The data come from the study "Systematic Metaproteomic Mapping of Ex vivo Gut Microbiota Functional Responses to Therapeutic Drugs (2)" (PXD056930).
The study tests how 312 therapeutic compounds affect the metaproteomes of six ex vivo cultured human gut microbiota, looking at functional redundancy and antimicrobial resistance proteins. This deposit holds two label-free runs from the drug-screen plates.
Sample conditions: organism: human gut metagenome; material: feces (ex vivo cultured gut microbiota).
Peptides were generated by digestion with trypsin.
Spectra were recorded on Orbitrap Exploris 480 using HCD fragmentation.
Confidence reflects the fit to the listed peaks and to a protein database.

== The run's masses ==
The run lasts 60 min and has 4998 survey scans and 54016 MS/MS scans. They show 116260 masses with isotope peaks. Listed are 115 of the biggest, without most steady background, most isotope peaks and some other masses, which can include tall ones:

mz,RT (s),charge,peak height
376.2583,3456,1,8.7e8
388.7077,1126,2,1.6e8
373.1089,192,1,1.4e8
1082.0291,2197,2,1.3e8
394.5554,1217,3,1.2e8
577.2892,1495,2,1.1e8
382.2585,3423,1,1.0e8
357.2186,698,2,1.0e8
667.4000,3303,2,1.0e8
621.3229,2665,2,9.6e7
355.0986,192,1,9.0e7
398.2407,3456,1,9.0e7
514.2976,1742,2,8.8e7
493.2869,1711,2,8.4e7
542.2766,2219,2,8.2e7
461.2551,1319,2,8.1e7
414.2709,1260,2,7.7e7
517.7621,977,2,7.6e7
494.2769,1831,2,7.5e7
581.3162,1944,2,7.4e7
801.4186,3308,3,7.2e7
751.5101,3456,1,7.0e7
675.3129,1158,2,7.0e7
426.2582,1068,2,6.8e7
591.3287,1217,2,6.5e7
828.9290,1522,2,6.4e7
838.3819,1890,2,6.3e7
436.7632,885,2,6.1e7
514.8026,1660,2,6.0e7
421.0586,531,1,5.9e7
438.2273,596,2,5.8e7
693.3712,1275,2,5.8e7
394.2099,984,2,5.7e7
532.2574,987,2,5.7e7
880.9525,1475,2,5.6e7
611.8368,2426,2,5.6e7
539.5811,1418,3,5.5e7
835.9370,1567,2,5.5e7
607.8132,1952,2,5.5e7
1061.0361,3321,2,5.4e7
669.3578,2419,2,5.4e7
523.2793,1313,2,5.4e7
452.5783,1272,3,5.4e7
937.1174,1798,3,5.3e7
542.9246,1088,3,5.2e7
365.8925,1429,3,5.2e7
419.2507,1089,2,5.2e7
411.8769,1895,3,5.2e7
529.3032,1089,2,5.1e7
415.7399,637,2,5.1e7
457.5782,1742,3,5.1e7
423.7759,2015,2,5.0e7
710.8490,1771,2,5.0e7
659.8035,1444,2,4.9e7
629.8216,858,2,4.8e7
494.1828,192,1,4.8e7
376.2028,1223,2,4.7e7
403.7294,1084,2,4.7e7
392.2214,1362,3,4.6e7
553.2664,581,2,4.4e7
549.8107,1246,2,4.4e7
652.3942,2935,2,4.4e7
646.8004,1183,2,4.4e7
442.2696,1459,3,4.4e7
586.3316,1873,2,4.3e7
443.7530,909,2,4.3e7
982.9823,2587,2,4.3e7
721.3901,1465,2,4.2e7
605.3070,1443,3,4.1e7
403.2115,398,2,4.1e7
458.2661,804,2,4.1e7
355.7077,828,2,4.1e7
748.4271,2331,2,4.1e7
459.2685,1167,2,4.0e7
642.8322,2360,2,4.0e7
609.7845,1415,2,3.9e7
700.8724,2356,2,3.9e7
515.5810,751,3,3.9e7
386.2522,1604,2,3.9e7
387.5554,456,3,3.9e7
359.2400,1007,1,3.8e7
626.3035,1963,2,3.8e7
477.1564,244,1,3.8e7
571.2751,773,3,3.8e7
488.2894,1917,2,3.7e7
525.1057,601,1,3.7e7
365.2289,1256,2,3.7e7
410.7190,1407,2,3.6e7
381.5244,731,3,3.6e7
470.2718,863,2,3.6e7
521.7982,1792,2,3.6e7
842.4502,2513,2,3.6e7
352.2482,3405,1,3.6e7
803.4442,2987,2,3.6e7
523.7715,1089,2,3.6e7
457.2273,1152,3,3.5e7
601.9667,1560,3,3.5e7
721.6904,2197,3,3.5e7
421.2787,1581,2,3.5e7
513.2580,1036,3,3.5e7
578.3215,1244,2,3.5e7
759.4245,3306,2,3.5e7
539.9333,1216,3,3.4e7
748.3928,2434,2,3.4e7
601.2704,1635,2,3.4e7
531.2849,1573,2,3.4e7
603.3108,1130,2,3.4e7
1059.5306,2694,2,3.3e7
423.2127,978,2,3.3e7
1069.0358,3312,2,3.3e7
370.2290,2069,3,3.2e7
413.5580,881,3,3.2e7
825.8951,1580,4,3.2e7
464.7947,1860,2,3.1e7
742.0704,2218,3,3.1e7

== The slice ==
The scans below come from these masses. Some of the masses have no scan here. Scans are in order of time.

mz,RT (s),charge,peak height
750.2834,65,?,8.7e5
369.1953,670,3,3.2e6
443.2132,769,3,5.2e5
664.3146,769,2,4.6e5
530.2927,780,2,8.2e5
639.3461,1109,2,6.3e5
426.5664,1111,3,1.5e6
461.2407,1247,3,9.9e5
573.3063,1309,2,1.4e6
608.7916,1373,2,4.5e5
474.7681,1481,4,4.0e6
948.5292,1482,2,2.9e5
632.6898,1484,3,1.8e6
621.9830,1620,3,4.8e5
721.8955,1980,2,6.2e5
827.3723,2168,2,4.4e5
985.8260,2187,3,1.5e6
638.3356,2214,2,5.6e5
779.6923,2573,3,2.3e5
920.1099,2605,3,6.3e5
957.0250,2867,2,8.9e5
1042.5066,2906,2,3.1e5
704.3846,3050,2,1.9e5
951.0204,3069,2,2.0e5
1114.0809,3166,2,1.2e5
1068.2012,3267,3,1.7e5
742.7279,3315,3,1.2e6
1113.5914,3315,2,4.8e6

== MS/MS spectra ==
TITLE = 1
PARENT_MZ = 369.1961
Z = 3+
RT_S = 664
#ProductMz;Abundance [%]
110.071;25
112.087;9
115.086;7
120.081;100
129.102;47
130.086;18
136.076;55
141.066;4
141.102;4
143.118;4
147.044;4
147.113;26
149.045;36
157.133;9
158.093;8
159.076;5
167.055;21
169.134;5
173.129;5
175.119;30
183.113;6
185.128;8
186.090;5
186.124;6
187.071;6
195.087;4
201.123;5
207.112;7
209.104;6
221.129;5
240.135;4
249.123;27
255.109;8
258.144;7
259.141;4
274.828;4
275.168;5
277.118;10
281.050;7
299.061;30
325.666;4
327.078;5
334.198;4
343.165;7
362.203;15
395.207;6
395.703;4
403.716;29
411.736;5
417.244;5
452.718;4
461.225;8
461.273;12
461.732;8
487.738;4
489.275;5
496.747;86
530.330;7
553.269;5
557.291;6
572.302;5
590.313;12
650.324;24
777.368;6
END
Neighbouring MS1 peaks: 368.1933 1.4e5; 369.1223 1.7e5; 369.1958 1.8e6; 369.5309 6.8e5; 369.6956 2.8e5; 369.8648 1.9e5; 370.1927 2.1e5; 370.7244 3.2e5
What it could be:
1. IADRPGGYTR (prob. 0.99)
Peaks accounted for: 175.119 (y1) | 553.269 (y5) | 650.324 (y6) | 325.666 (y6^2) | 403.716 (y7^2) | 461.225 (y8^2) | 496.747 (y9^2) | 185.128 (b2) | 158.093 (y1-NH3) | 259.141 (y2-NH3) | 395.207 (y7-NH3^2) | 452.718 (y8-NH3^2) | 487.738 (y9-H2O^2) | 157.133 (a2) | 112.087 (Imm-R-NH3) | 136.076 (Imm-Y)

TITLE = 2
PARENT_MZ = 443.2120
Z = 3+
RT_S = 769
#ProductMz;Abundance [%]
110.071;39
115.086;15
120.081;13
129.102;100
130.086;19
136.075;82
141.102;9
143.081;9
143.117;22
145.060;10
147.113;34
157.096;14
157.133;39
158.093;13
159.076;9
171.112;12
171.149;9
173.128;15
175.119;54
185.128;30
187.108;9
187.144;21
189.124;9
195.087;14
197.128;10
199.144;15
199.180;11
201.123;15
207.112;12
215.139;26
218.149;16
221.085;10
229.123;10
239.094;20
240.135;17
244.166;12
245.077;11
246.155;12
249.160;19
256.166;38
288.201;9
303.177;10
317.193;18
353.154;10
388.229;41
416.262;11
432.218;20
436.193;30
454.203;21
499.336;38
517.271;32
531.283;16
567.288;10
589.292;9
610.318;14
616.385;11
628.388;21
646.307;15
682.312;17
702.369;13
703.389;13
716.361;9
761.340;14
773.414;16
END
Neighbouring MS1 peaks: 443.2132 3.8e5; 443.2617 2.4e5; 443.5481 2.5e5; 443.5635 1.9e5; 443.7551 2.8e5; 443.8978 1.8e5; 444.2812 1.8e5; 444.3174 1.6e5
What it could be:
1. HGSATLDEEAAAR (prob. 0.99)
Peaks accounted for: 175.119 (y1) | 246.155 (y2) | 317.193 (y3) | 388.229 (y4) | 517.271 (y5) | 646.307 (y6) | 761.340 (y7) | 195.087 (b2) | 353.154 (b4) | 454.203 (b5) | 567.288 (b6) | 682.312 (b7) | 158.093 (y1-NH3) | 436.193 (b5-H2O) | 110.071 (Imm-H)

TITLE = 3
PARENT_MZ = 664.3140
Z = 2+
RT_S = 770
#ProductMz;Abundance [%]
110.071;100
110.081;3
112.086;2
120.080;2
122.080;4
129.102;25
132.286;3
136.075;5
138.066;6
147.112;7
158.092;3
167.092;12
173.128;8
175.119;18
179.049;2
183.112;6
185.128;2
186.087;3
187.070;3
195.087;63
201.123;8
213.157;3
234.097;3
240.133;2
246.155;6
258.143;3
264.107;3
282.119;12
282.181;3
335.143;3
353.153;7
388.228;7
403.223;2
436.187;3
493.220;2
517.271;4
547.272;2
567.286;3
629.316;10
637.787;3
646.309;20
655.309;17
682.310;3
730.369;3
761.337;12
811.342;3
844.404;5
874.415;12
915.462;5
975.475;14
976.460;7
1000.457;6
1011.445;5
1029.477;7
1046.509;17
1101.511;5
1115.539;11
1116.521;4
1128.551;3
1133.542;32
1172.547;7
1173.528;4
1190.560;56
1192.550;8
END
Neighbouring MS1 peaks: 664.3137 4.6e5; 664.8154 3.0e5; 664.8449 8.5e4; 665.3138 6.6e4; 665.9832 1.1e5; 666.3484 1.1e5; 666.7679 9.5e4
The same neutral mass as scan 2, at another charge and at about the same time. The peaks in common include scan 2's b6, b7, y1, y2, y4, y5, y6 and y7.
What it could be:
1. HGSATLDEEAAAR (prob. 0.99)
Peaks accounted for: 175.119 (y1) | 246.155 (y2) | 388.228 (y4) | 517.271 (y5) | 646.309 (y6) | 761.337 (y7) | 874.415 (y8) | 975.475 (y9) | 1046.509 (y10) | 1133.542 (y11) | 1190.560 (y12) | 195.087 (b2) | 282.119 (b3) | 353.153 (b4) | 567.286 (b6) | 682.310 (b7) | 811.342 (b8) | 1011.445 (b10) | 158.092 (y1-NH3) | 1029.477 (y10-NH3) | 1115.539 (y11-H2O) | 1116.521 (y11-NH3) | 1172.547 (y12-H2O) | 1173.528 (y12-NH3) | 264.107 (b3-H2O) | 335.143 (b4-H2O) | 436.187 (b5-H2O) | 167.092 (a2) | 655.309 (precursor-H2O^2) | 110.071 (Imm-H) | 112.086 (Imm-R-NH3)

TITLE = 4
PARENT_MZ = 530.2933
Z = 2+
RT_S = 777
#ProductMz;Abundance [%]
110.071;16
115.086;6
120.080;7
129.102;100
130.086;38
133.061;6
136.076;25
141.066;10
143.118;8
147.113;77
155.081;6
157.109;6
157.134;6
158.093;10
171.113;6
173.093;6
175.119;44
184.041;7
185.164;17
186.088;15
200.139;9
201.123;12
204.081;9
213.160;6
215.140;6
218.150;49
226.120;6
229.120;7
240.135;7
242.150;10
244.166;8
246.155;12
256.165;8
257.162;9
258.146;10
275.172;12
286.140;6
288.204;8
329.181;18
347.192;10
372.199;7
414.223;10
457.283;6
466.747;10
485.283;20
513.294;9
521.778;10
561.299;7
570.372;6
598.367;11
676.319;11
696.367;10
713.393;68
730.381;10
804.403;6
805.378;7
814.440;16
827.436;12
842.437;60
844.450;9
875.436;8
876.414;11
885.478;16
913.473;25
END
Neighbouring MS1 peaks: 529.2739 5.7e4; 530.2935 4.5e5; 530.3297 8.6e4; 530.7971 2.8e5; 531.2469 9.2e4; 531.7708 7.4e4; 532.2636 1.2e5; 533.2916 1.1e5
What it could be:
1. RSQILDEAK (prob. 0.99)
Peaks accounted for: 147.113 (y1) | 218.150 (y2) | 347.192 (y3) | 372.199 (b3) | 485.283 (b4) | 598.367 (b5) | 713.393 (b6) | 842.437 (b7) | 913.473 (b8) | 129.102 (y1-H2O) | 130.086 (y1-NH3) | 200.139 (y2-H2O) | 201.123 (y2-NH3) | 329.181 (y3-H2O) | 696.367 (b6-NH3) | 570.372 (a5) | 814.440 (a7) | 885.478 (a8) | 521.778 (precursor-NH3^2) | 229.120 (LD internal) | 242.150 (QI internal)

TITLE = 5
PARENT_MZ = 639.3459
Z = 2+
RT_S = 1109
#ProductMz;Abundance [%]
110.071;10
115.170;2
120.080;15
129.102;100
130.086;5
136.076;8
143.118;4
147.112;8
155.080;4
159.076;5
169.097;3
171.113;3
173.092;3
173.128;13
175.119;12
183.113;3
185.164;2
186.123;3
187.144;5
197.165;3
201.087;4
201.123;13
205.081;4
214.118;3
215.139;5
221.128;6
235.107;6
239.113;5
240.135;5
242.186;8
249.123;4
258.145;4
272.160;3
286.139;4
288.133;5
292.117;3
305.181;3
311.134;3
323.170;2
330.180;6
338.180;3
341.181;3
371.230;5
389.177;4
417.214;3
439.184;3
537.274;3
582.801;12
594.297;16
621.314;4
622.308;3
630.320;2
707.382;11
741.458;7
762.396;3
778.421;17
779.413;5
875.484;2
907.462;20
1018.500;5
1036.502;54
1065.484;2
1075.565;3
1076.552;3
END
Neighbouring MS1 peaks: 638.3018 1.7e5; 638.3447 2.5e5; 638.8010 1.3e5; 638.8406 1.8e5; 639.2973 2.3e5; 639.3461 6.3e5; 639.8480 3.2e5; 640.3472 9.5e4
What it could be:
1. LKEEALGYQAR (prob. 0.99)
Peaks accounted for: 175.119 (y1) | 537.274 (y4) | 594.297 (y5) | 707.382 (y6) | 778.421 (y7) | 907.462 (y8) | 1036.502 (y9) | 582.801 (y10^2) | 242.186 (b2) | 371.230 (b3) | 1018.500 (y9-H2O) | 136.076 (Imm-Y)
Likely co-fragmented peptide: SIAEIAADKTEK (2+), giving 147.112 (y1) | 201.123 (b2) | 272.160 (b3) | 762.396 (y7) | 875.484 (y8) | 1075.565 (y10)

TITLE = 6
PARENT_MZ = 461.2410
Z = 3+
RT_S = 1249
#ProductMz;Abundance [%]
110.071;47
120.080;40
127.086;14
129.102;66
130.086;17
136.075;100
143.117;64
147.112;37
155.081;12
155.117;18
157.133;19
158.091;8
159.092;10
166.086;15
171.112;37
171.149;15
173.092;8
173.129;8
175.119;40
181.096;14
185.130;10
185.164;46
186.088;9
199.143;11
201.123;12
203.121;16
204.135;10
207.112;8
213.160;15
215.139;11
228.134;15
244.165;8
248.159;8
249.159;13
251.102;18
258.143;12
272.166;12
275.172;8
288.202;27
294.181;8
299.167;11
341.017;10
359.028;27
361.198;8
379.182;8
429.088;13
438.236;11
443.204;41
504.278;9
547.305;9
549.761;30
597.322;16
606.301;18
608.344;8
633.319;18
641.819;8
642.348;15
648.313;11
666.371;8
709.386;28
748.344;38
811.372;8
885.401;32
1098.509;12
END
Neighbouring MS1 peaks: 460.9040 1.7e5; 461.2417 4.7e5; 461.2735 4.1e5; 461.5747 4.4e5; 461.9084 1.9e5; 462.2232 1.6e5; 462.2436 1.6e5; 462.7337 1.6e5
What it could be:
1. VALGGVHDESEIR (prob. 0.99)
Peaks accounted for: 175.119 (y1) | 288.202 (y2) | 504.278 (y4) | 633.319 (y5) | 748.344 (y6) | 885.401 (y7) | 443.204 (y7^2) | 1098.509 (y10) | 549.761 (y10^2) | 606.301 (y11^2) | 641.819 (y12^2) | 171.112 (b2) | 158.091 (y1-NH3) | 143.117 (a2) | 228.134 (LGG internal) | 110.071 (Imm-H)

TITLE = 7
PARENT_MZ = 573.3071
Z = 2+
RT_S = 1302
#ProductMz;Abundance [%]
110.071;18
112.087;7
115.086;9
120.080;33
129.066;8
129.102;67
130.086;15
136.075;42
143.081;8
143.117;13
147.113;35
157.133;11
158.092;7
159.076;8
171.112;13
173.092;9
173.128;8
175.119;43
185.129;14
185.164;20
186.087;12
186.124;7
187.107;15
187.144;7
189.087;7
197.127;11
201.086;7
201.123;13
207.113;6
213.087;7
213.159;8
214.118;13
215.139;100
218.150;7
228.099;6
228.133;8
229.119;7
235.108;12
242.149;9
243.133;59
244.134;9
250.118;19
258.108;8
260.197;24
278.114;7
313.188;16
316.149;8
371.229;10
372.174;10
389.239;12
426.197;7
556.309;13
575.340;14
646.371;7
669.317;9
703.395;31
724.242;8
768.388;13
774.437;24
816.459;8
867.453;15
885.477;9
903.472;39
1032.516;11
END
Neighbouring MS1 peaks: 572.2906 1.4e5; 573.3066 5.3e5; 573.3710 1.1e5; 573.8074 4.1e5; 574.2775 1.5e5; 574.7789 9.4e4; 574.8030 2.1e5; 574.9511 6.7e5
What it could be:
1. LEEAGASVELK (prob. 0.99)
Peaks accounted for: 147.113 (y1) | 260.197 (y2) | 389.239 (y3) | 575.340 (y5) | 646.371 (y6) | 703.395 (y7) | 774.437 (y8) | 903.472 (y9) | 1032.516 (y10) | 243.133 (b2) | 372.174 (b3) | 129.102 (y1-H2O) | 130.086 (y1-NH3) | 371.229 (y3-H2O) | 885.477 (y9-H2O) | 215.139 (a2) | 258.108 (EAG internal) | 316.149 (SVE internal)

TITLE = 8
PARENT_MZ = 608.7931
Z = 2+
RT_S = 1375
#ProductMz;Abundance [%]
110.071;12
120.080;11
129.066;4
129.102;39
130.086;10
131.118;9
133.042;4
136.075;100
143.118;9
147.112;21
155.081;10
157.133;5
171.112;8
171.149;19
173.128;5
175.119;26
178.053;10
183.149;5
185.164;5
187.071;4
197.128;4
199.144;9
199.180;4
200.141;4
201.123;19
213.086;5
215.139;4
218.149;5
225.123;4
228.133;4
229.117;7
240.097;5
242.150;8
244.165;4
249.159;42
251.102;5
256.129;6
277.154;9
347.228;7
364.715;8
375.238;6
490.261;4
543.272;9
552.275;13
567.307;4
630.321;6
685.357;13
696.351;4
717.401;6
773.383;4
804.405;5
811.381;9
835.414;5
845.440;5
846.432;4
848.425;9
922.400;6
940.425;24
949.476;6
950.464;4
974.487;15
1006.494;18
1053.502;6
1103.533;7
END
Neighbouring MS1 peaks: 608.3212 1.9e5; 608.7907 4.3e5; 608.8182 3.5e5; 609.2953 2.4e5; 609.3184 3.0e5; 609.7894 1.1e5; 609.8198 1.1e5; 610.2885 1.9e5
What it could be:
1. YLEDEGYTVK (prob. 0.99)
Peaks accounted for: 147.112 (y1) | 347.228 (y3) | 567.307 (y5) | 696.351 (y6) | 811.381 (y7) | 940.425 (y8) | 1053.502 (y9) | 277.154 (b2) | 129.102 (y1-H2O) | 130.086 (y1-NH3) | 249.159 (a2) | 136.075 (Imm-Y)

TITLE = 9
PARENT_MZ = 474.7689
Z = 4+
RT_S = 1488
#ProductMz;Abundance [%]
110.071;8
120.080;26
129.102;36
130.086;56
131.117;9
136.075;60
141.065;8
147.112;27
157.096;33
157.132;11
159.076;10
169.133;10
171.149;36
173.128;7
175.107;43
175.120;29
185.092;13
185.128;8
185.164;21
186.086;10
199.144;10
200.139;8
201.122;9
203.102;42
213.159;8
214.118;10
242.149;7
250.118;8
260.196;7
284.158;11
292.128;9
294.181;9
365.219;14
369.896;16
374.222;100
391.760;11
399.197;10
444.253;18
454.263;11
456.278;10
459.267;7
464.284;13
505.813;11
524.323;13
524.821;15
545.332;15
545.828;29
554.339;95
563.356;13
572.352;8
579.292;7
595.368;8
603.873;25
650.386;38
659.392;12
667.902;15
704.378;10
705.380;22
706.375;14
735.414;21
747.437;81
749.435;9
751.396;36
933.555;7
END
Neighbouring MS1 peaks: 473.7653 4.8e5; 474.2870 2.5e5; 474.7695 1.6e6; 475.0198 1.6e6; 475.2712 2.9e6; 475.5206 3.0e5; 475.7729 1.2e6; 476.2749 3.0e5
What it could be:
1. VGGANYQVPVEVRPVRR (prob. 0.99)
Peaks accounted for: 175.120 (y1) | 391.760 (y6^2) | 456.278 (y7^2) | 505.813 (y8^2) | 554.339 (y9^2) | 369.896 (y9^3) | 603.873 (y10^2) | 667.902 (y11^2) | 749.435 (y12^2) | 157.096 (b2) | 214.118 (b3) | 399.197 (b5) | 545.332 (y9-H2O^2) | 545.828 (y9-NH3^2) | 659.392 (y11-NH3^2) | 129.102 (a2) | 186.086 (GGA internal) | 136.075 (Imm-Y)

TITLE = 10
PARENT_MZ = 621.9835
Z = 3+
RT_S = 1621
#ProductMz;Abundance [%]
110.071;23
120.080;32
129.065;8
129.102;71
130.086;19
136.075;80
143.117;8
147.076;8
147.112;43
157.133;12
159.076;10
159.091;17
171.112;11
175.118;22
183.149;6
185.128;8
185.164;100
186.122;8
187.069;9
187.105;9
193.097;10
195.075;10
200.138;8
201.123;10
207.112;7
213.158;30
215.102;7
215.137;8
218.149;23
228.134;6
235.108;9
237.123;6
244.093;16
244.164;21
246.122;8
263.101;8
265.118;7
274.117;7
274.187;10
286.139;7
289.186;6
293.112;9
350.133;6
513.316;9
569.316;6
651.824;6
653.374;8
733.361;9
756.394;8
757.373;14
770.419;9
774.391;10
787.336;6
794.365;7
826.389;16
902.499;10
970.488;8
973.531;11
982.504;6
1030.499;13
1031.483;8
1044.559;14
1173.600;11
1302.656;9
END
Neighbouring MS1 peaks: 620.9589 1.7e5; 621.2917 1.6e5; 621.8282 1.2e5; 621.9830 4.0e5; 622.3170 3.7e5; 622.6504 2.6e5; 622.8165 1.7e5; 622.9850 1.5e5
What it could be:
1. IVDAYEEAAKQDELAAK (prob. 0.99)
Peaks accounted for: 147.112 (y1) | 218.149 (y2) | 289.186 (y3) | 774.391 (y7) | 902.499 (y8) | 973.531 (y9) | 1044.559 (y10) | 1173.600 (y11) | 1302.656 (y12) | 651.824 (y12^2) | 733.361 (y13^2) | 826.389 (y15^2) | 213.158 (b2) | 129.102 (y1-H2O) | 130.086 (y1-NH3) | 200.138 (y2-H2O) | 201.123 (y2-NH3) | 756.394 (y7-H2O) | 757.373 (y7-NH3) | 185.164 (a2) | 157.133 (LA-CO internal) | 159.076 (DA-CO internal) | 185.128 (LA internal) | 187.069 (DA internal) | 187.105 (VD-CO internal) | 207.112 (AY-CO internal) | 215.102 (VD internal) | 235.108 (AY internal) | 244.093 (QD internal) | 265.118 (YE-CO internal) | 286.139 (VDA internal) | 293.112 (YE internal) | 350.133 (DAY internal) | 136.075 (Imm-Y)

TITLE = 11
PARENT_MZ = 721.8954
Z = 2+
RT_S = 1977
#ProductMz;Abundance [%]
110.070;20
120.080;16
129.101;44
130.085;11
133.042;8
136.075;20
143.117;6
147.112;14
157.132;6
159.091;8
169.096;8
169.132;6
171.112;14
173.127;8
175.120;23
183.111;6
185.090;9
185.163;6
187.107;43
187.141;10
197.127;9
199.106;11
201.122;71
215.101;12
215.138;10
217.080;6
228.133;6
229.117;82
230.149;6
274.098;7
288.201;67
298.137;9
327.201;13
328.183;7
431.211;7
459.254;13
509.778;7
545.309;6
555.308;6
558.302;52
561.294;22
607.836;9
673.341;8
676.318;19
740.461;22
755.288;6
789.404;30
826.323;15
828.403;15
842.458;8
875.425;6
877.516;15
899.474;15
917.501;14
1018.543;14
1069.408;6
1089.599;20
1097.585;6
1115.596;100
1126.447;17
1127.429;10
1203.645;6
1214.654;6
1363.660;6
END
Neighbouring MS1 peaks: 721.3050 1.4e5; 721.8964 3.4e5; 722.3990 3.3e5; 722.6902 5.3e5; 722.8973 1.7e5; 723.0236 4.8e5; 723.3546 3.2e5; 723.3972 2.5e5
What it could be:
1. DIVPTKLDGTDLR (prob. 0.99)
Peaks accounted for: 175.120 (y1) | 288.201 (y2) | 561.294 (y5) | 676.318 (y6) | 789.404 (y7) | 917.501 (y8) | 459.254 (y8^2) | 1018.543 (y9) | 509.778 (y9^2) | 1115.596 (y10) | 558.302 (y10^2) | 1214.654 (y11) | 607.836 (y11^2) | 229.117 (b2) | 328.183 (b3) | 1097.585 (y10-H2O) | 201.122 (a2) | 169.132 (VP-CO internal) | 171.112 (PT-CO internal) | 197.127 (VP internal) | 199.106 (PT internal) | 217.080 (TD internal) | 230.149 (TK internal) | 327.201 (PTK internal) | 555.308 (PTKLD internal)

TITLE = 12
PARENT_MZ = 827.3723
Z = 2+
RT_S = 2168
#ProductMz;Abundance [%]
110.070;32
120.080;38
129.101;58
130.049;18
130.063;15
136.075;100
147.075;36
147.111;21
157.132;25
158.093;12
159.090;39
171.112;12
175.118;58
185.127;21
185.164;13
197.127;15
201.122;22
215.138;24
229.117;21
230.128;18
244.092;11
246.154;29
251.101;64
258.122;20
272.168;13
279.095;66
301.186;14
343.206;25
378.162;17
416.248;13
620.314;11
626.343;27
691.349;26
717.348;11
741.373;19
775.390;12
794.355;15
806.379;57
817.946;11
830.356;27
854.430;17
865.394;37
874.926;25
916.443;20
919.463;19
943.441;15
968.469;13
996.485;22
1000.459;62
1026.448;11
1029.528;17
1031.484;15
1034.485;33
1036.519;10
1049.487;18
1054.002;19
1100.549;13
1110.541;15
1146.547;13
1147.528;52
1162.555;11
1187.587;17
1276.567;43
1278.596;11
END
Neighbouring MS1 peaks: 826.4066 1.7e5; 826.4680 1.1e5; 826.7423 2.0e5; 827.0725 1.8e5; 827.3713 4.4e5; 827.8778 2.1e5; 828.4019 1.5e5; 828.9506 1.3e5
What it could be:
1. DYVEFGLNEEDAPR (prob. 0.99)
Peaks accounted for: 175.118 (y1) | 272.168 (y2) | 343.206 (y3) | 830.356 (y7) | 943.441 (y8) | 1000.459 (y9) | 1147.528 (y10) | 1276.567 (y11) | 279.095 (b2) | 378.162 (b3) | 158.093 (y1-NH3) | 251.101 (a2) | 171.112 (GL internal) | 201.122 (VE-CO internal) | 229.117 (VE internal) | 244.092 (NE internal) | 120.080 (Imm-F) | 136.075 (Imm-Y)

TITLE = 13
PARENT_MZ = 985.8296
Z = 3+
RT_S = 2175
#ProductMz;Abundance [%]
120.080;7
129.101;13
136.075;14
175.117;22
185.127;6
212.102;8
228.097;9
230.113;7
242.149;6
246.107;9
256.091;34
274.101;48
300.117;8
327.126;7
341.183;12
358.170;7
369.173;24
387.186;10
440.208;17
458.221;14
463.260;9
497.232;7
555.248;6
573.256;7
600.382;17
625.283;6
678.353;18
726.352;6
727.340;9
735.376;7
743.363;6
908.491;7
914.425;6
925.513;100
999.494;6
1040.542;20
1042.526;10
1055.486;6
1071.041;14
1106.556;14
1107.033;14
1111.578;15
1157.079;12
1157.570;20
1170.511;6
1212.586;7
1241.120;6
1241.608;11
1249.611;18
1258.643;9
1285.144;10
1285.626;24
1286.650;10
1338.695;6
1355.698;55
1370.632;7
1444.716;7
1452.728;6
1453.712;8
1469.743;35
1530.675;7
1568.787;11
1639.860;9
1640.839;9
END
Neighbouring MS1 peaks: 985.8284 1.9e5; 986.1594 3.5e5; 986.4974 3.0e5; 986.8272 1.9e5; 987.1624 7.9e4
What it could be:
1. DGTLAGQTAGSQTQAVNPFADPNNPLSKR (prob. 0.90)
Peaks accounted for: 175.117 (y1) | 600.382 (y5) | 925.513 (y8) | 463.260 (y8^2) | 1040.542 (y9) | 1111.578 (y10) | 1258.643 (y11) | 1355.698 (y12) | 678.353 (y12^2) | 1469.743 (y13) | 735.376 (y13^2) | 1568.787 (y14) | 1639.860 (y15) | 1042.526 (y19^2) | 1071.041 (y20^2) | 1106.556 (y21^2) | 1157.079 (y22^2) | 1249.611 (y24^2) | 1285.144 (y25^2) | 274.101 (b3) | 387.186 (b4) | 458.221 (b5) | 908.491 (y8-NH3) | 1241.608 (y11-NH3) | 1338.695 (y12-NH3) | 1452.728 (y13-NH3) | 1212.586 (y23-NH3^2) | 1241.120 (y24-NH3^2) | 256.091 (b3-H2O) | 369.173 (b4-H2O) | 440.208 (b5-H2O) | 497.232 (b6-H2O) | 625.283 (b7-H2O) | 1170.511 (b13-H2O) | 1370.632 (b15-NH3) | 246.107 (a3) | 185.127 (LA internal) | 212.102 (NP internal) | 230.113 (QT internal) | 242.149 (LAG internal) | 327.126 (DPN internal) | 358.170 (QTQ internal) | 120.080 (Imm-F)

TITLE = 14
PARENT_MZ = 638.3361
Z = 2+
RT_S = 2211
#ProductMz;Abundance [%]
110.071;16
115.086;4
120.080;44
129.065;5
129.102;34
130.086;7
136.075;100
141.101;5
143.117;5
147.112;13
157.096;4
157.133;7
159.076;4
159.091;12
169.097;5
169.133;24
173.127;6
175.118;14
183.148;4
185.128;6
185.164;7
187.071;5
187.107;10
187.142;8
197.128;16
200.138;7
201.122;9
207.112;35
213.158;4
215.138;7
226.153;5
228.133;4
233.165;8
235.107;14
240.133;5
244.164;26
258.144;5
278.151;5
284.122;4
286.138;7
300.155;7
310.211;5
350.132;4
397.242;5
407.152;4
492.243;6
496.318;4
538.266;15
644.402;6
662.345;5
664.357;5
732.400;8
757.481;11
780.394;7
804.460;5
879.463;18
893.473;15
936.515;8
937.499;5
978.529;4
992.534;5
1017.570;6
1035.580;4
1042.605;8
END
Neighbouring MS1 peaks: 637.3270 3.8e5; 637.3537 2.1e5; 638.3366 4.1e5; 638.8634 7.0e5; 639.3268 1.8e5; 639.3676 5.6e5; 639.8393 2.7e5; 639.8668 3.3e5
What it could be:
1. ADPVILEPYMK (prob. 0.99)
Peaks accounted for: 147.112 (y1) | 278.151 (y2) | 538.266 (y4) | 780.394 (y6) | 893.473 (y7) | 992.534 (y8) | 187.071 (b2) | 284.122 (b3) | 129.102 (y1-H2O) | 130.086 (y1-NH3) | 159.076 (a2) | 310.211 (PVI internal) | 136.075 (Imm-Y)

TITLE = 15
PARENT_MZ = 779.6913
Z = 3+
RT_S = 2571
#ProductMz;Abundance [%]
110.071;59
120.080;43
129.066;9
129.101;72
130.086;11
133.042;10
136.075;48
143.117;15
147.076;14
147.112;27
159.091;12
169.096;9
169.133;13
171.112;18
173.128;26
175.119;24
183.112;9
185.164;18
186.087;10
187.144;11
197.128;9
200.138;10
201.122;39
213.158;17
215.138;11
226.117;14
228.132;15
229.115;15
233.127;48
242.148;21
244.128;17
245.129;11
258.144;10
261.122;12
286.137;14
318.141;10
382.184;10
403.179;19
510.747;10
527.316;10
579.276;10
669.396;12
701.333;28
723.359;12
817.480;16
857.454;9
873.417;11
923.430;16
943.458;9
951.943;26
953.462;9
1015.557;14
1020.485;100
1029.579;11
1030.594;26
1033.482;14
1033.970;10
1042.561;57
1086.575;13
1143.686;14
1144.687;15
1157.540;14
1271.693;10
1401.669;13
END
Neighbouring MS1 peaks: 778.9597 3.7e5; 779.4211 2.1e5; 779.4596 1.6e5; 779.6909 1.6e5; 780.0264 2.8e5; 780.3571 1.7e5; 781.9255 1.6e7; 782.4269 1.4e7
What it could be:
1. SSPYGTVEDPFHPAELC(+57.02)FGAR (prob. 0.90)
Peaks accounted for: 175.119 (y1) | 723.359 (y6) | 923.430 (y8) | 1020.485 (y9) | 510.747 (y9^2) | 1157.540 (y10) | 579.276 (y10^2) | 1401.669 (y12) | 701.333 (y12^2) | 951.943 (y17^2) | 1033.482 (y18^2) | 147.076 (a2) | 244.128 (a3) | 258.144 (GTV internal) | 318.141 (PYG internal) | 382.184 (PFH internal) | 110.071 (Imm-H) | 120.080 (Imm-F) | 133.042 (Imm-C(cam)) | 136.075 (Imm-Y)

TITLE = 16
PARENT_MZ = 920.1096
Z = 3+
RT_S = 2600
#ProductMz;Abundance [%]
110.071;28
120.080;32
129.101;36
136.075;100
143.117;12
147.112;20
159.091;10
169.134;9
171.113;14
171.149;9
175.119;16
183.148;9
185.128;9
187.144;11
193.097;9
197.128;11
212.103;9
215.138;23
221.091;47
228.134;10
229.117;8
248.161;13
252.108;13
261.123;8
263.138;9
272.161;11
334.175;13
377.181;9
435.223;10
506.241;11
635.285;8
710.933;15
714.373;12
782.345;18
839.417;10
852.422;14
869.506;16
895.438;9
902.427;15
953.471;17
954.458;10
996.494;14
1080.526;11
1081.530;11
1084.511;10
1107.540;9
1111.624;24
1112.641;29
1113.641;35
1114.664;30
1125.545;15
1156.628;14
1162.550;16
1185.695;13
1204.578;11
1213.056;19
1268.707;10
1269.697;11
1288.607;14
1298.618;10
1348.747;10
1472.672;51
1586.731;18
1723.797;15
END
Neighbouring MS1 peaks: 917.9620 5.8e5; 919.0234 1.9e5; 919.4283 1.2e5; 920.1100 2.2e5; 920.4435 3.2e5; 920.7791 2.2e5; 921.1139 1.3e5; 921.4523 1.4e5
What it could be:
1. YGITGTTEIVHNPSYETLFEEETK (prob. 0.99)
Peaks accounted for: 147.112 (y1) | 248.161 (y2) | 506.241 (y4) | 635.285 (y5) | 782.345 (y6) | 895.438 (y7) | 996.494 (y8) | 1125.545 (y9) | 1288.607 (y10) | 1472.672 (y12) | 1586.731 (y13) | 1723.797 (y14) | 1162.550 (y20^2) | 1213.056 (y21^2) | 221.091 (b2) | 334.175 (b3) | 435.223 (b4) | 129.101 (y1-H2O) | 1107.540 (y9-H2O) | 1204.578 (y21-NH3^2) | 193.097 (a2) | 143.117 (GI-CO internal) | 171.113 (GI internal) | 187.144 (IT-CO internal) | 197.128 (IT-H2O internal) | 212.103 (NP internal) | 215.138 (IT internal) | 252.108 (HN internal) | 272.161 (GIT internal) | 110.071 (Imm-H) | 120.080 (Imm-F) | 136.075 (Imm-Y)

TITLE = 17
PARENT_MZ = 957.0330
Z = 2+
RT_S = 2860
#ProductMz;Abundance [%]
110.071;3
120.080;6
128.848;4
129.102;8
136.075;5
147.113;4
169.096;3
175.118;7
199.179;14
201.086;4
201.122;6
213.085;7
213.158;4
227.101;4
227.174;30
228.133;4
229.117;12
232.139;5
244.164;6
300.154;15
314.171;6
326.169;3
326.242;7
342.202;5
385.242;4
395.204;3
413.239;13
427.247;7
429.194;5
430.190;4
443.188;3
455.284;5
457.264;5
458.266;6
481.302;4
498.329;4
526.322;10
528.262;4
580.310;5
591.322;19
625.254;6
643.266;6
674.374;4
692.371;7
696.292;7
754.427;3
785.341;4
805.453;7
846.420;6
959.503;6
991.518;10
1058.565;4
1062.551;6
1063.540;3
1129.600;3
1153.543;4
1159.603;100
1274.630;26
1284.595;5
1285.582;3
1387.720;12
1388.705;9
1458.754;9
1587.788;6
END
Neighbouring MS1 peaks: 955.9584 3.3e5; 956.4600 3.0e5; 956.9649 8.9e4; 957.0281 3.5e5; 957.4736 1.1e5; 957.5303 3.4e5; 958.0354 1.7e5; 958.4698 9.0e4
What it could be:
1. LLVEALDPAGELTPVYGR (prob. 0.90)
Peaks accounted for: 175.118 (y1) | 232.139 (y2) | 395.204 (y3) | 591.322 (y5) | 692.371 (y6) | 805.453 (y7) | 991.518 (y9) | 1062.551 (y10) | 1159.603 (y11) | 580.310 (y11^2) | 1274.630 (y12) | 1387.720 (y13) | 1458.754 (y14) | 1587.788 (y15) | 227.174 (b2) | 326.242 (b3) | 455.284 (b4) | 526.322 (b5) | 754.427 (b7) | 199.179 (a2) | 498.329 (a5) | 169.096 (PA internal) | 201.086 (EA internal) | 201.122 (VE-CO internal) | 213.085 (DP internal) | 213.158 (LV internal) | 229.117 (VE internal) | 300.154 (VEA internal) | 314.171 (EAL internal) | 326.169 (LDP internal) | 342.202 (LVE internal) | 413.239 (LVEA internal) | 429.194 (EALD internal) | 136.075 (Imm-Y)

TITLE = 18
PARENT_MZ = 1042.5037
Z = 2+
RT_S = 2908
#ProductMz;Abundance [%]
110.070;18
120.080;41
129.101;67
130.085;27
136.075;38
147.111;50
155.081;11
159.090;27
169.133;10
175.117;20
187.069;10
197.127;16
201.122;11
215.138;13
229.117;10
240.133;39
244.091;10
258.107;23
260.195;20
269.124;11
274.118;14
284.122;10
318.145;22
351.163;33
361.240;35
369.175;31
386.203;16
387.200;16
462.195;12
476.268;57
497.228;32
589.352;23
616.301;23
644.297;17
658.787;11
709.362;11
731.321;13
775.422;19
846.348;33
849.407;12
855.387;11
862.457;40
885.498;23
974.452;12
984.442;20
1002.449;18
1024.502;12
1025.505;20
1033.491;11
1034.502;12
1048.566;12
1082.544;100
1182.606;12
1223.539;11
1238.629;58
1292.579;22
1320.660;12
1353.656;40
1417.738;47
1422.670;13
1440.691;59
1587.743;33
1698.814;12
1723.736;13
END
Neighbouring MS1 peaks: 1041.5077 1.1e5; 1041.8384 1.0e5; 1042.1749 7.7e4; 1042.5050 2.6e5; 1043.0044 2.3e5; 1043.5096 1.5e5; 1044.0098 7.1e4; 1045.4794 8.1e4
What it could be:
1. (-17.03)-QKEQFSDGVGYSWIDTLK (prob. 0.99)
Peaks accounted for: 147.111 (y1) | 260.195 (y2) | 361.240 (y3) | 476.268 (y4) | 589.352 (y5) | 775.422 (y6) | 862.457 (y7) | 1025.505 (y8) | 1082.544 (y9) | 1238.629 (y11) | 1353.656 (y12) | 1440.691 (y13) | 1587.743 (y14) | 240.133 (b2) | 369.175 (b3) | 497.228 (b4) | 644.297 (b5) | 731.321 (b6) | 846.348 (b7) | 1002.449 (b9) | 1723.736 (b15) | 129.101 (y1-H2O) | 130.085 (y1-NH3) | 1422.670 (y13-H2O) | 849.407 (y15-H2O^2) | 351.163 (b3-H2O) | 984.442 (b9-H2O) | 616.301 (a5) | 974.452 (a9) | 1033.491 (precursor-H2O^2) | 197.127 (TL-H2O internal) | 201.122 (ID-CO internal) | 215.138 (TL internal) | 229.117 (ID internal) | 258.107 (EQ internal) | 274.118 (SW internal) | 386.203 (KEQ internal) | 387.200 (SWI internal) | 120.080 (Imm-F) | 136.075 (Imm-Y) | 159.090 (Imm-W)

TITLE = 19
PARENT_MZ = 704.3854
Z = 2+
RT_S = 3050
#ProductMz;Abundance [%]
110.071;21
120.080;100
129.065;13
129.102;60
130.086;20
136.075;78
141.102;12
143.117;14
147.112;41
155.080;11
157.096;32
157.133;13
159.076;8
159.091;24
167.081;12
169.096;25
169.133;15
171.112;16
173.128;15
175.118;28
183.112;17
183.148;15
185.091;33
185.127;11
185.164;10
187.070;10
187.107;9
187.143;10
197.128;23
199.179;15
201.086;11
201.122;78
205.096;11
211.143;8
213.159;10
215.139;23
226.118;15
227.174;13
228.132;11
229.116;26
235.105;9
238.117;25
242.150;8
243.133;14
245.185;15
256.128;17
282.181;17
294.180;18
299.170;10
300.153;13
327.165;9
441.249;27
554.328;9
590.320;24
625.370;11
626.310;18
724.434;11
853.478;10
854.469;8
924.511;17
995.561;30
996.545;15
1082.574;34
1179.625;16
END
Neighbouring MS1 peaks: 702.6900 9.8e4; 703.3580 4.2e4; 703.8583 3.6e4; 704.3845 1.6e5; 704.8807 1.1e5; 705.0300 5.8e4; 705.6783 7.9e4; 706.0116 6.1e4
What it could be:
1. EVPSAAEVAIFFK (prob. 0.90)
Peaks accounted for: 147.112 (y1) | 294.180 (y2) | 441.249 (y3) | 554.328 (y4) | 625.370 (y5) | 724.434 (y6) | 853.478 (y7) | 924.511 (y8) | 995.561 (y9) | 1082.574 (y10) | 1179.625 (y11) | 590.320 (y11^2) | 229.116 (b2) | 129.102 (y1-H2O) | 130.086 (y1-NH3) | 201.122 (a2) | 238.117 (PSA-H2O internal) | 256.128 (PSA internal) | 300.153 (AEV internal) | 327.165 (PSAA internal) | 120.080 (Imm-F)

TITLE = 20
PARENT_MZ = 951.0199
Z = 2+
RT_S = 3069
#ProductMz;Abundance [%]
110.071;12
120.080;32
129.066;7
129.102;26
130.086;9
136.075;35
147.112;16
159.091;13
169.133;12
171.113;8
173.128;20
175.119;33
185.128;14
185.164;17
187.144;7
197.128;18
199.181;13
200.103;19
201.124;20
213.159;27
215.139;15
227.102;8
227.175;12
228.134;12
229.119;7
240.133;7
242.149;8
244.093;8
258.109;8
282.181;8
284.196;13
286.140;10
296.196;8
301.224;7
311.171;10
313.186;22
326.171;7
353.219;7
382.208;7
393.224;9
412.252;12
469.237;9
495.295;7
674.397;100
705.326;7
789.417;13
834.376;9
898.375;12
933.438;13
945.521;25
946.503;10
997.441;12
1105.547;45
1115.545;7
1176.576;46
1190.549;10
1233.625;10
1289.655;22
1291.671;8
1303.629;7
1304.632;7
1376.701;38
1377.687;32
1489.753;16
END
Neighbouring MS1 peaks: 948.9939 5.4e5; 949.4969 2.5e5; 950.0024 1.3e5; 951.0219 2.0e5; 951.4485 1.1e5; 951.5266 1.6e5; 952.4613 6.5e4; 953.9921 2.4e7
What it could be:
1. VLAQLSLAC(+57.02)GVDPALAFR (prob. 0.99)
Peaks accounted for: 175.119 (y1) | 393.224 (y3) | 674.397 (y6) | 789.417 (y7) | 945.521 (y9) | 1105.547 (y10) | 1176.576 (y11) | 1289.655 (y12) | 1376.701 (y13) | 213.159 (b2) | 284.196 (b3) | 412.252 (b4) | 185.164 (a2) | 173.128 (LS-CO internal) | 185.128 (LA internal) | 200.103 (AQ internal) | 201.124 (LS internal) | 242.149 (QL internal) | 282.181 (PAL internal) | 313.186 (LAQ internal) | 353.219 (PALA internal) | 120.080 (Imm-F)

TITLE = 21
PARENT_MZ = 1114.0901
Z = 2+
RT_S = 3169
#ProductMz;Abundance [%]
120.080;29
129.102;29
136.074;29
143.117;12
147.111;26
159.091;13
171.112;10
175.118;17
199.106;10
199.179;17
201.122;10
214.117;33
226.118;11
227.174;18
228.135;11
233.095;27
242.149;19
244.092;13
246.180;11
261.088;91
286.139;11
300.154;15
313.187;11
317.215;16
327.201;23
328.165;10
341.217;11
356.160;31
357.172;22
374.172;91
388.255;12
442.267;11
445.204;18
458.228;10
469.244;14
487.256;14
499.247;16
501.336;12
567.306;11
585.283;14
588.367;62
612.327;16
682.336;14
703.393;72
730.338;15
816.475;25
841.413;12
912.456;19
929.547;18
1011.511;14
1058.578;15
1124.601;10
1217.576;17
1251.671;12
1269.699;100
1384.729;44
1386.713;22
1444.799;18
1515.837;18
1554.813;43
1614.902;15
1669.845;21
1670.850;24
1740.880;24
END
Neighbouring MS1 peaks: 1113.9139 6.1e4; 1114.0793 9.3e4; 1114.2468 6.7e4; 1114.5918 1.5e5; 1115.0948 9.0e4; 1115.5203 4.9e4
What it could be:
1. EMLIADGIDPNELLN(+0.98)SLAAVK (prob. 0.90)
Peaks accounted for: 147.111 (y1) | 246.180 (y2) | 317.215 (y3) | 388.255 (y4) | 501.336 (y5) | 588.367 (y6) | 703.393 (y7) | 816.475 (y8) | 929.547 (y9) | 1269.699 (y12) | 1384.729 (y13) | 1554.813 (y15) | 1669.845 (y16) | 1740.880 (y17) | 261.088 (b2) | 374.172 (b3) | 487.256 (b4) | 730.338 (b7) | 129.102 (y1-H2O) | 1251.671 (y12-H2O) | 356.160 (b3-H2O) | 469.244 (b4-H2O) | 233.095 (a2) | 143.117 (GI-CO internal) | 171.112 (GI internal) | 199.179 (LI-CO internal) | 201.122 (SL internal) | 227.174 (LI internal) | 242.149 (AAV internal) | 244.092 (NE internal) | 286.139 (DGI internal) | 300.154 (IAD internal) | 357.172 (NEL internal) | 567.306 (PNELL internal) | 682.336 (PNELLN(+0.98) internal) | 1670.850 (y16+i)

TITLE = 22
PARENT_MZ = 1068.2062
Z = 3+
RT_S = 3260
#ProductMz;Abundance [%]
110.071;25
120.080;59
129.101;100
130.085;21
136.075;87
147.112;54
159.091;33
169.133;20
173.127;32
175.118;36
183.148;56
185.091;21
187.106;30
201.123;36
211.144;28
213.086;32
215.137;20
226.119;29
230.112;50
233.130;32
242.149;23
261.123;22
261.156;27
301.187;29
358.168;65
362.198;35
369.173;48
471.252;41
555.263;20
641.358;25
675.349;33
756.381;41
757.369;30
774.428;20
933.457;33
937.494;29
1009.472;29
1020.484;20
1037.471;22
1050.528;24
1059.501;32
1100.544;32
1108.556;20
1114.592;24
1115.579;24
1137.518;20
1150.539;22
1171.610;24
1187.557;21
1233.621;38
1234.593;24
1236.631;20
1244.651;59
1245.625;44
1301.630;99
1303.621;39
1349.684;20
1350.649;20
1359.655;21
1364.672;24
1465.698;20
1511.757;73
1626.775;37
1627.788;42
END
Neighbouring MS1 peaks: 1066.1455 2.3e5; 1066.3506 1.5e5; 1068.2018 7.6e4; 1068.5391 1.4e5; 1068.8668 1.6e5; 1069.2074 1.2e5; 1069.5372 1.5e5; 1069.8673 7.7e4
What it could be:
1. TQQIVAYESGLADTVDPLGGSYYVEALTNK (prob. 0.90)
Peaks accounted for: 147.112 (y1) | 261.156 (y2) | 362.198 (y3) | 675.349 (y6) | 774.428 (y7) | 937.494 (y8) | 1100.544 (y9) | 1301.630 (y12) | 1511.757 (y14) | 756.381 (y14^2) | 1626.775 (y15) | 230.112 (b2) | 358.168 (b3) | 471.252 (b4) | 641.358 (b6) | 933.457 (b8) | 1020.484 (b9) | 129.101 (y1-H2O) | 130.085 (y1-NH3) | 213.086 (b2-NH3) | 1059.501 (b10-H2O) | 1359.655 (b13-NH3) | 242.149 (GLA internal) | 136.075 (Imm-Y) | 1627.788 (y15+i)

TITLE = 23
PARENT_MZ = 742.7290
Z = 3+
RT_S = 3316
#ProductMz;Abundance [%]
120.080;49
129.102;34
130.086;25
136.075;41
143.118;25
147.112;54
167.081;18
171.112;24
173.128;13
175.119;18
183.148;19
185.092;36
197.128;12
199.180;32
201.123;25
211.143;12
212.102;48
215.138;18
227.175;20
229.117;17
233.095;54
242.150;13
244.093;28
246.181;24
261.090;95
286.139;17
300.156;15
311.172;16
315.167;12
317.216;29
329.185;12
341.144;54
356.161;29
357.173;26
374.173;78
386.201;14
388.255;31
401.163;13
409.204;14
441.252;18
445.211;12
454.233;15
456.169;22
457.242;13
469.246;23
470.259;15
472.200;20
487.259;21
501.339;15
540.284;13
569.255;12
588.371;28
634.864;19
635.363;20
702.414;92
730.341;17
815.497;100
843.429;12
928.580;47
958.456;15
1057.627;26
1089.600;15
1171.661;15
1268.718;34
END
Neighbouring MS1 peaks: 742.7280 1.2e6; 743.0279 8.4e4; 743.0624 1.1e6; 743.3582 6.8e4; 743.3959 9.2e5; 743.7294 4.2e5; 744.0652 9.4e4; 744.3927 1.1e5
Against scan 21, this peptide measures about 1.00 Da lighter. Shared peaks include scan 21's b4, b7, y1, y2, y3, y4, y5 and y6. Moved by the same mass: that scan's y12 to 1268.718.
What it could be:
1. EMLIADGIDPNELLNSLAAVK (prob. 0.99)
Peaks accounted for: 147.112 (y1) | 246.181 (y2) | 317.216 (y3) | 388.255 (y4) | 501.339 (y5) | 588.371 (y6) | 702.414 (y7) | 815.497 (y8) | 928.580 (y9) | 1057.627 (y10) | 1171.661 (y11) | 1268.718 (y12) | 634.864 (y12^2) | 261.090 (b2) | 374.173 (b3) | 487.259 (b4) | 730.341 (b7) | 843.429 (b8) | 958.456 (b9) | 129.102 (y1-H2O) | 130.086 (y1-NH3) | 356.161 (b3-H2O) | 469.246 (b4-H2O) | 540.284 (b5-H2O) | 233.095 (a2) | 143.118 (GI-CO internal) | 171.112 (GI internal) | 173.128 (SL-CO internal) | 199.180 (LI-CO internal) | 201.123 (SL internal) | 212.102 (PN internal) | 227.175 (LI internal) | 229.117 (ID internal) | 242.150 (AAV internal) | 244.093 (NE internal) | 286.139 (DGI internal) | 300.156 (IAD internal) | 315.167 (LNS internal) | 341.144 (PNE internal) | 386.201 (NSLA internal) | 401.163 (DGID internal) | 456.169 (DPNE internal) | 470.259 (NELL internal) | 635.363 (y12^2+i)

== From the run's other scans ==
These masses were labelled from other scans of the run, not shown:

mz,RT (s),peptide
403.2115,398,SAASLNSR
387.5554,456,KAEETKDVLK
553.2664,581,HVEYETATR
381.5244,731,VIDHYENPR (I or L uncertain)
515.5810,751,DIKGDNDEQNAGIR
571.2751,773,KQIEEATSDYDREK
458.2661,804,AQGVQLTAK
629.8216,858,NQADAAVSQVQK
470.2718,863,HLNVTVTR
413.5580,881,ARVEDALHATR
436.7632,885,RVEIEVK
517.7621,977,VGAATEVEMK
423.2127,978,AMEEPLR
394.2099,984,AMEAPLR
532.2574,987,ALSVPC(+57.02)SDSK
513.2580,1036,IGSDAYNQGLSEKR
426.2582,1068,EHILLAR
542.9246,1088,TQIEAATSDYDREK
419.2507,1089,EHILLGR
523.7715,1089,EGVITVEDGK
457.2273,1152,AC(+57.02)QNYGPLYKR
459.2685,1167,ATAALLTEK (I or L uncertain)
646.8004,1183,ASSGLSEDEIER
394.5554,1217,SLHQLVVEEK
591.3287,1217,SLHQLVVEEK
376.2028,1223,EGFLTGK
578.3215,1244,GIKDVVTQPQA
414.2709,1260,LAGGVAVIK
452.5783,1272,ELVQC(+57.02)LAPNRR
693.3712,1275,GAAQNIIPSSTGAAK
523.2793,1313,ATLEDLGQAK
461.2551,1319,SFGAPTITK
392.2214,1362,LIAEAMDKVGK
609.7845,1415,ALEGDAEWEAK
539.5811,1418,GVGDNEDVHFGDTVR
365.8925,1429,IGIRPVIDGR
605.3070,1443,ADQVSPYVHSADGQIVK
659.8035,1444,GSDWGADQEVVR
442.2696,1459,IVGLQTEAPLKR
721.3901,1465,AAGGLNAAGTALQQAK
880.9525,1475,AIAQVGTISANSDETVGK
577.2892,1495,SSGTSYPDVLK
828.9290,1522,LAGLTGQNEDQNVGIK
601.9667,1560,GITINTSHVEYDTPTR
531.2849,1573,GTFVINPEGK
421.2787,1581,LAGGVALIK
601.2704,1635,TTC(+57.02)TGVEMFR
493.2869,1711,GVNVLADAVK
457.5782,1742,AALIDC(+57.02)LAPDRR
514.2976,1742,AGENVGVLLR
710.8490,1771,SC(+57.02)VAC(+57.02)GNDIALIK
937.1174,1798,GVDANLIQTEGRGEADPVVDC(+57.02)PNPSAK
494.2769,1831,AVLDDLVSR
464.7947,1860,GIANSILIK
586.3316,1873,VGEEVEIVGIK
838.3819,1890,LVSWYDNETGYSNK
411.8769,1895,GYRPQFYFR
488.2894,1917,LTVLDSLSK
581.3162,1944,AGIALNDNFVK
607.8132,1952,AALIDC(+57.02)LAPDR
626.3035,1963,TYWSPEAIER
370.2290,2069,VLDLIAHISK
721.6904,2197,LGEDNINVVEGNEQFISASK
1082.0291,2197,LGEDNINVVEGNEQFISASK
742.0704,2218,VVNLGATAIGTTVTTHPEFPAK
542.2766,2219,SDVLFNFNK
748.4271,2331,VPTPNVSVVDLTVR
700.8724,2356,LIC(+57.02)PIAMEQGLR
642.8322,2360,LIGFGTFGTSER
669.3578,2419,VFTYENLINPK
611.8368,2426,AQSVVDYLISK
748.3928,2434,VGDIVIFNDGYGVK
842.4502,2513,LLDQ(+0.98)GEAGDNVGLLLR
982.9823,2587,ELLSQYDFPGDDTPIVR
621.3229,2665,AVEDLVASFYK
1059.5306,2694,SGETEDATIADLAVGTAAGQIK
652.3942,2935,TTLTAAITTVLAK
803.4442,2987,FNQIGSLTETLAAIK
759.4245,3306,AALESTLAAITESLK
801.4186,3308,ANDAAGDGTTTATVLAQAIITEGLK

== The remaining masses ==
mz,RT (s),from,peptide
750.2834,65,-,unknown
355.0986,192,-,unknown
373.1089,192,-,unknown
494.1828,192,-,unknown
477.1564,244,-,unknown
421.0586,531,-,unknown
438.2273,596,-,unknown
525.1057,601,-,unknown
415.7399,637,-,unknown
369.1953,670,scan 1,IADRPGGYTR
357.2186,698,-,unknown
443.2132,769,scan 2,HGSATLDEEAAAR
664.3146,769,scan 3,HGSATLDEEAAAR
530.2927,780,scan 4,RSQILDEAK
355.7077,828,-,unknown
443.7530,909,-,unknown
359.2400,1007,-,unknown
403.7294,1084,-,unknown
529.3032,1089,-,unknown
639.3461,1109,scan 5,LKEEALGYQAR
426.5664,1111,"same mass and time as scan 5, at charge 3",LKEEALGYQAR
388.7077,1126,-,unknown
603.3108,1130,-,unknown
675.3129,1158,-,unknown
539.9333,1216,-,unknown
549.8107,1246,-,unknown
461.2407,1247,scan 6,VALGGVHDESEIR
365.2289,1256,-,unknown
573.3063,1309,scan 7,LEEAGASVELK
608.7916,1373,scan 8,YLEDEGYTVK
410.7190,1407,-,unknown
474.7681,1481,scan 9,VGGANYQVPVEVRPVRR
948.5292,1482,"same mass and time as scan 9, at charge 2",VGGANYQVPVEVRPVRR
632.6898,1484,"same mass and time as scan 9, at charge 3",VGGANYQVPVEVRPVRR
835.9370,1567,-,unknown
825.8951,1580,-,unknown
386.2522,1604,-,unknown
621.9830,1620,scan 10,IVDAYEEAAKQDELAAK
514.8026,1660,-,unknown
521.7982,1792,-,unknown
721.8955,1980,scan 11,DIVPTKLDGTDLR
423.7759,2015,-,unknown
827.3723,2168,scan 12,DYVEFGLNEEDAPR
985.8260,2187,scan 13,DGTLAGQTAGSQTQAVNPFADPNNPLSKR
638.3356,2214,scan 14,ADPVILEPYMK
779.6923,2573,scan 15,SSPYGTVEDPFHPAELC(+57.02)FGAR
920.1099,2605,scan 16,YGITGTTEIVHNPSYETLFEEETK
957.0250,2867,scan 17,LLVEALDPAGELTPVYGR
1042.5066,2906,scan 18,(-17.03)-QKEQFSDGVGYSWIDTLK
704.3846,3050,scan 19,EVPSAAEVAIFFK
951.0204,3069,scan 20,VLAQLSLAC(+57.02)GVDPALAFR
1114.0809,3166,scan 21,EMLIADGIDPNELLN(+0.98)SLAAVK
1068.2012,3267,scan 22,TQQIVAYESGLADTVDPLGGSYYVEALTNK
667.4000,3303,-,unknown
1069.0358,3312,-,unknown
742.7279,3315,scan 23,EMLIADGIDPNELLNSLAAVK
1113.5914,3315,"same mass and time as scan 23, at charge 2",EMLIADGIDPNELLNSLAAVK
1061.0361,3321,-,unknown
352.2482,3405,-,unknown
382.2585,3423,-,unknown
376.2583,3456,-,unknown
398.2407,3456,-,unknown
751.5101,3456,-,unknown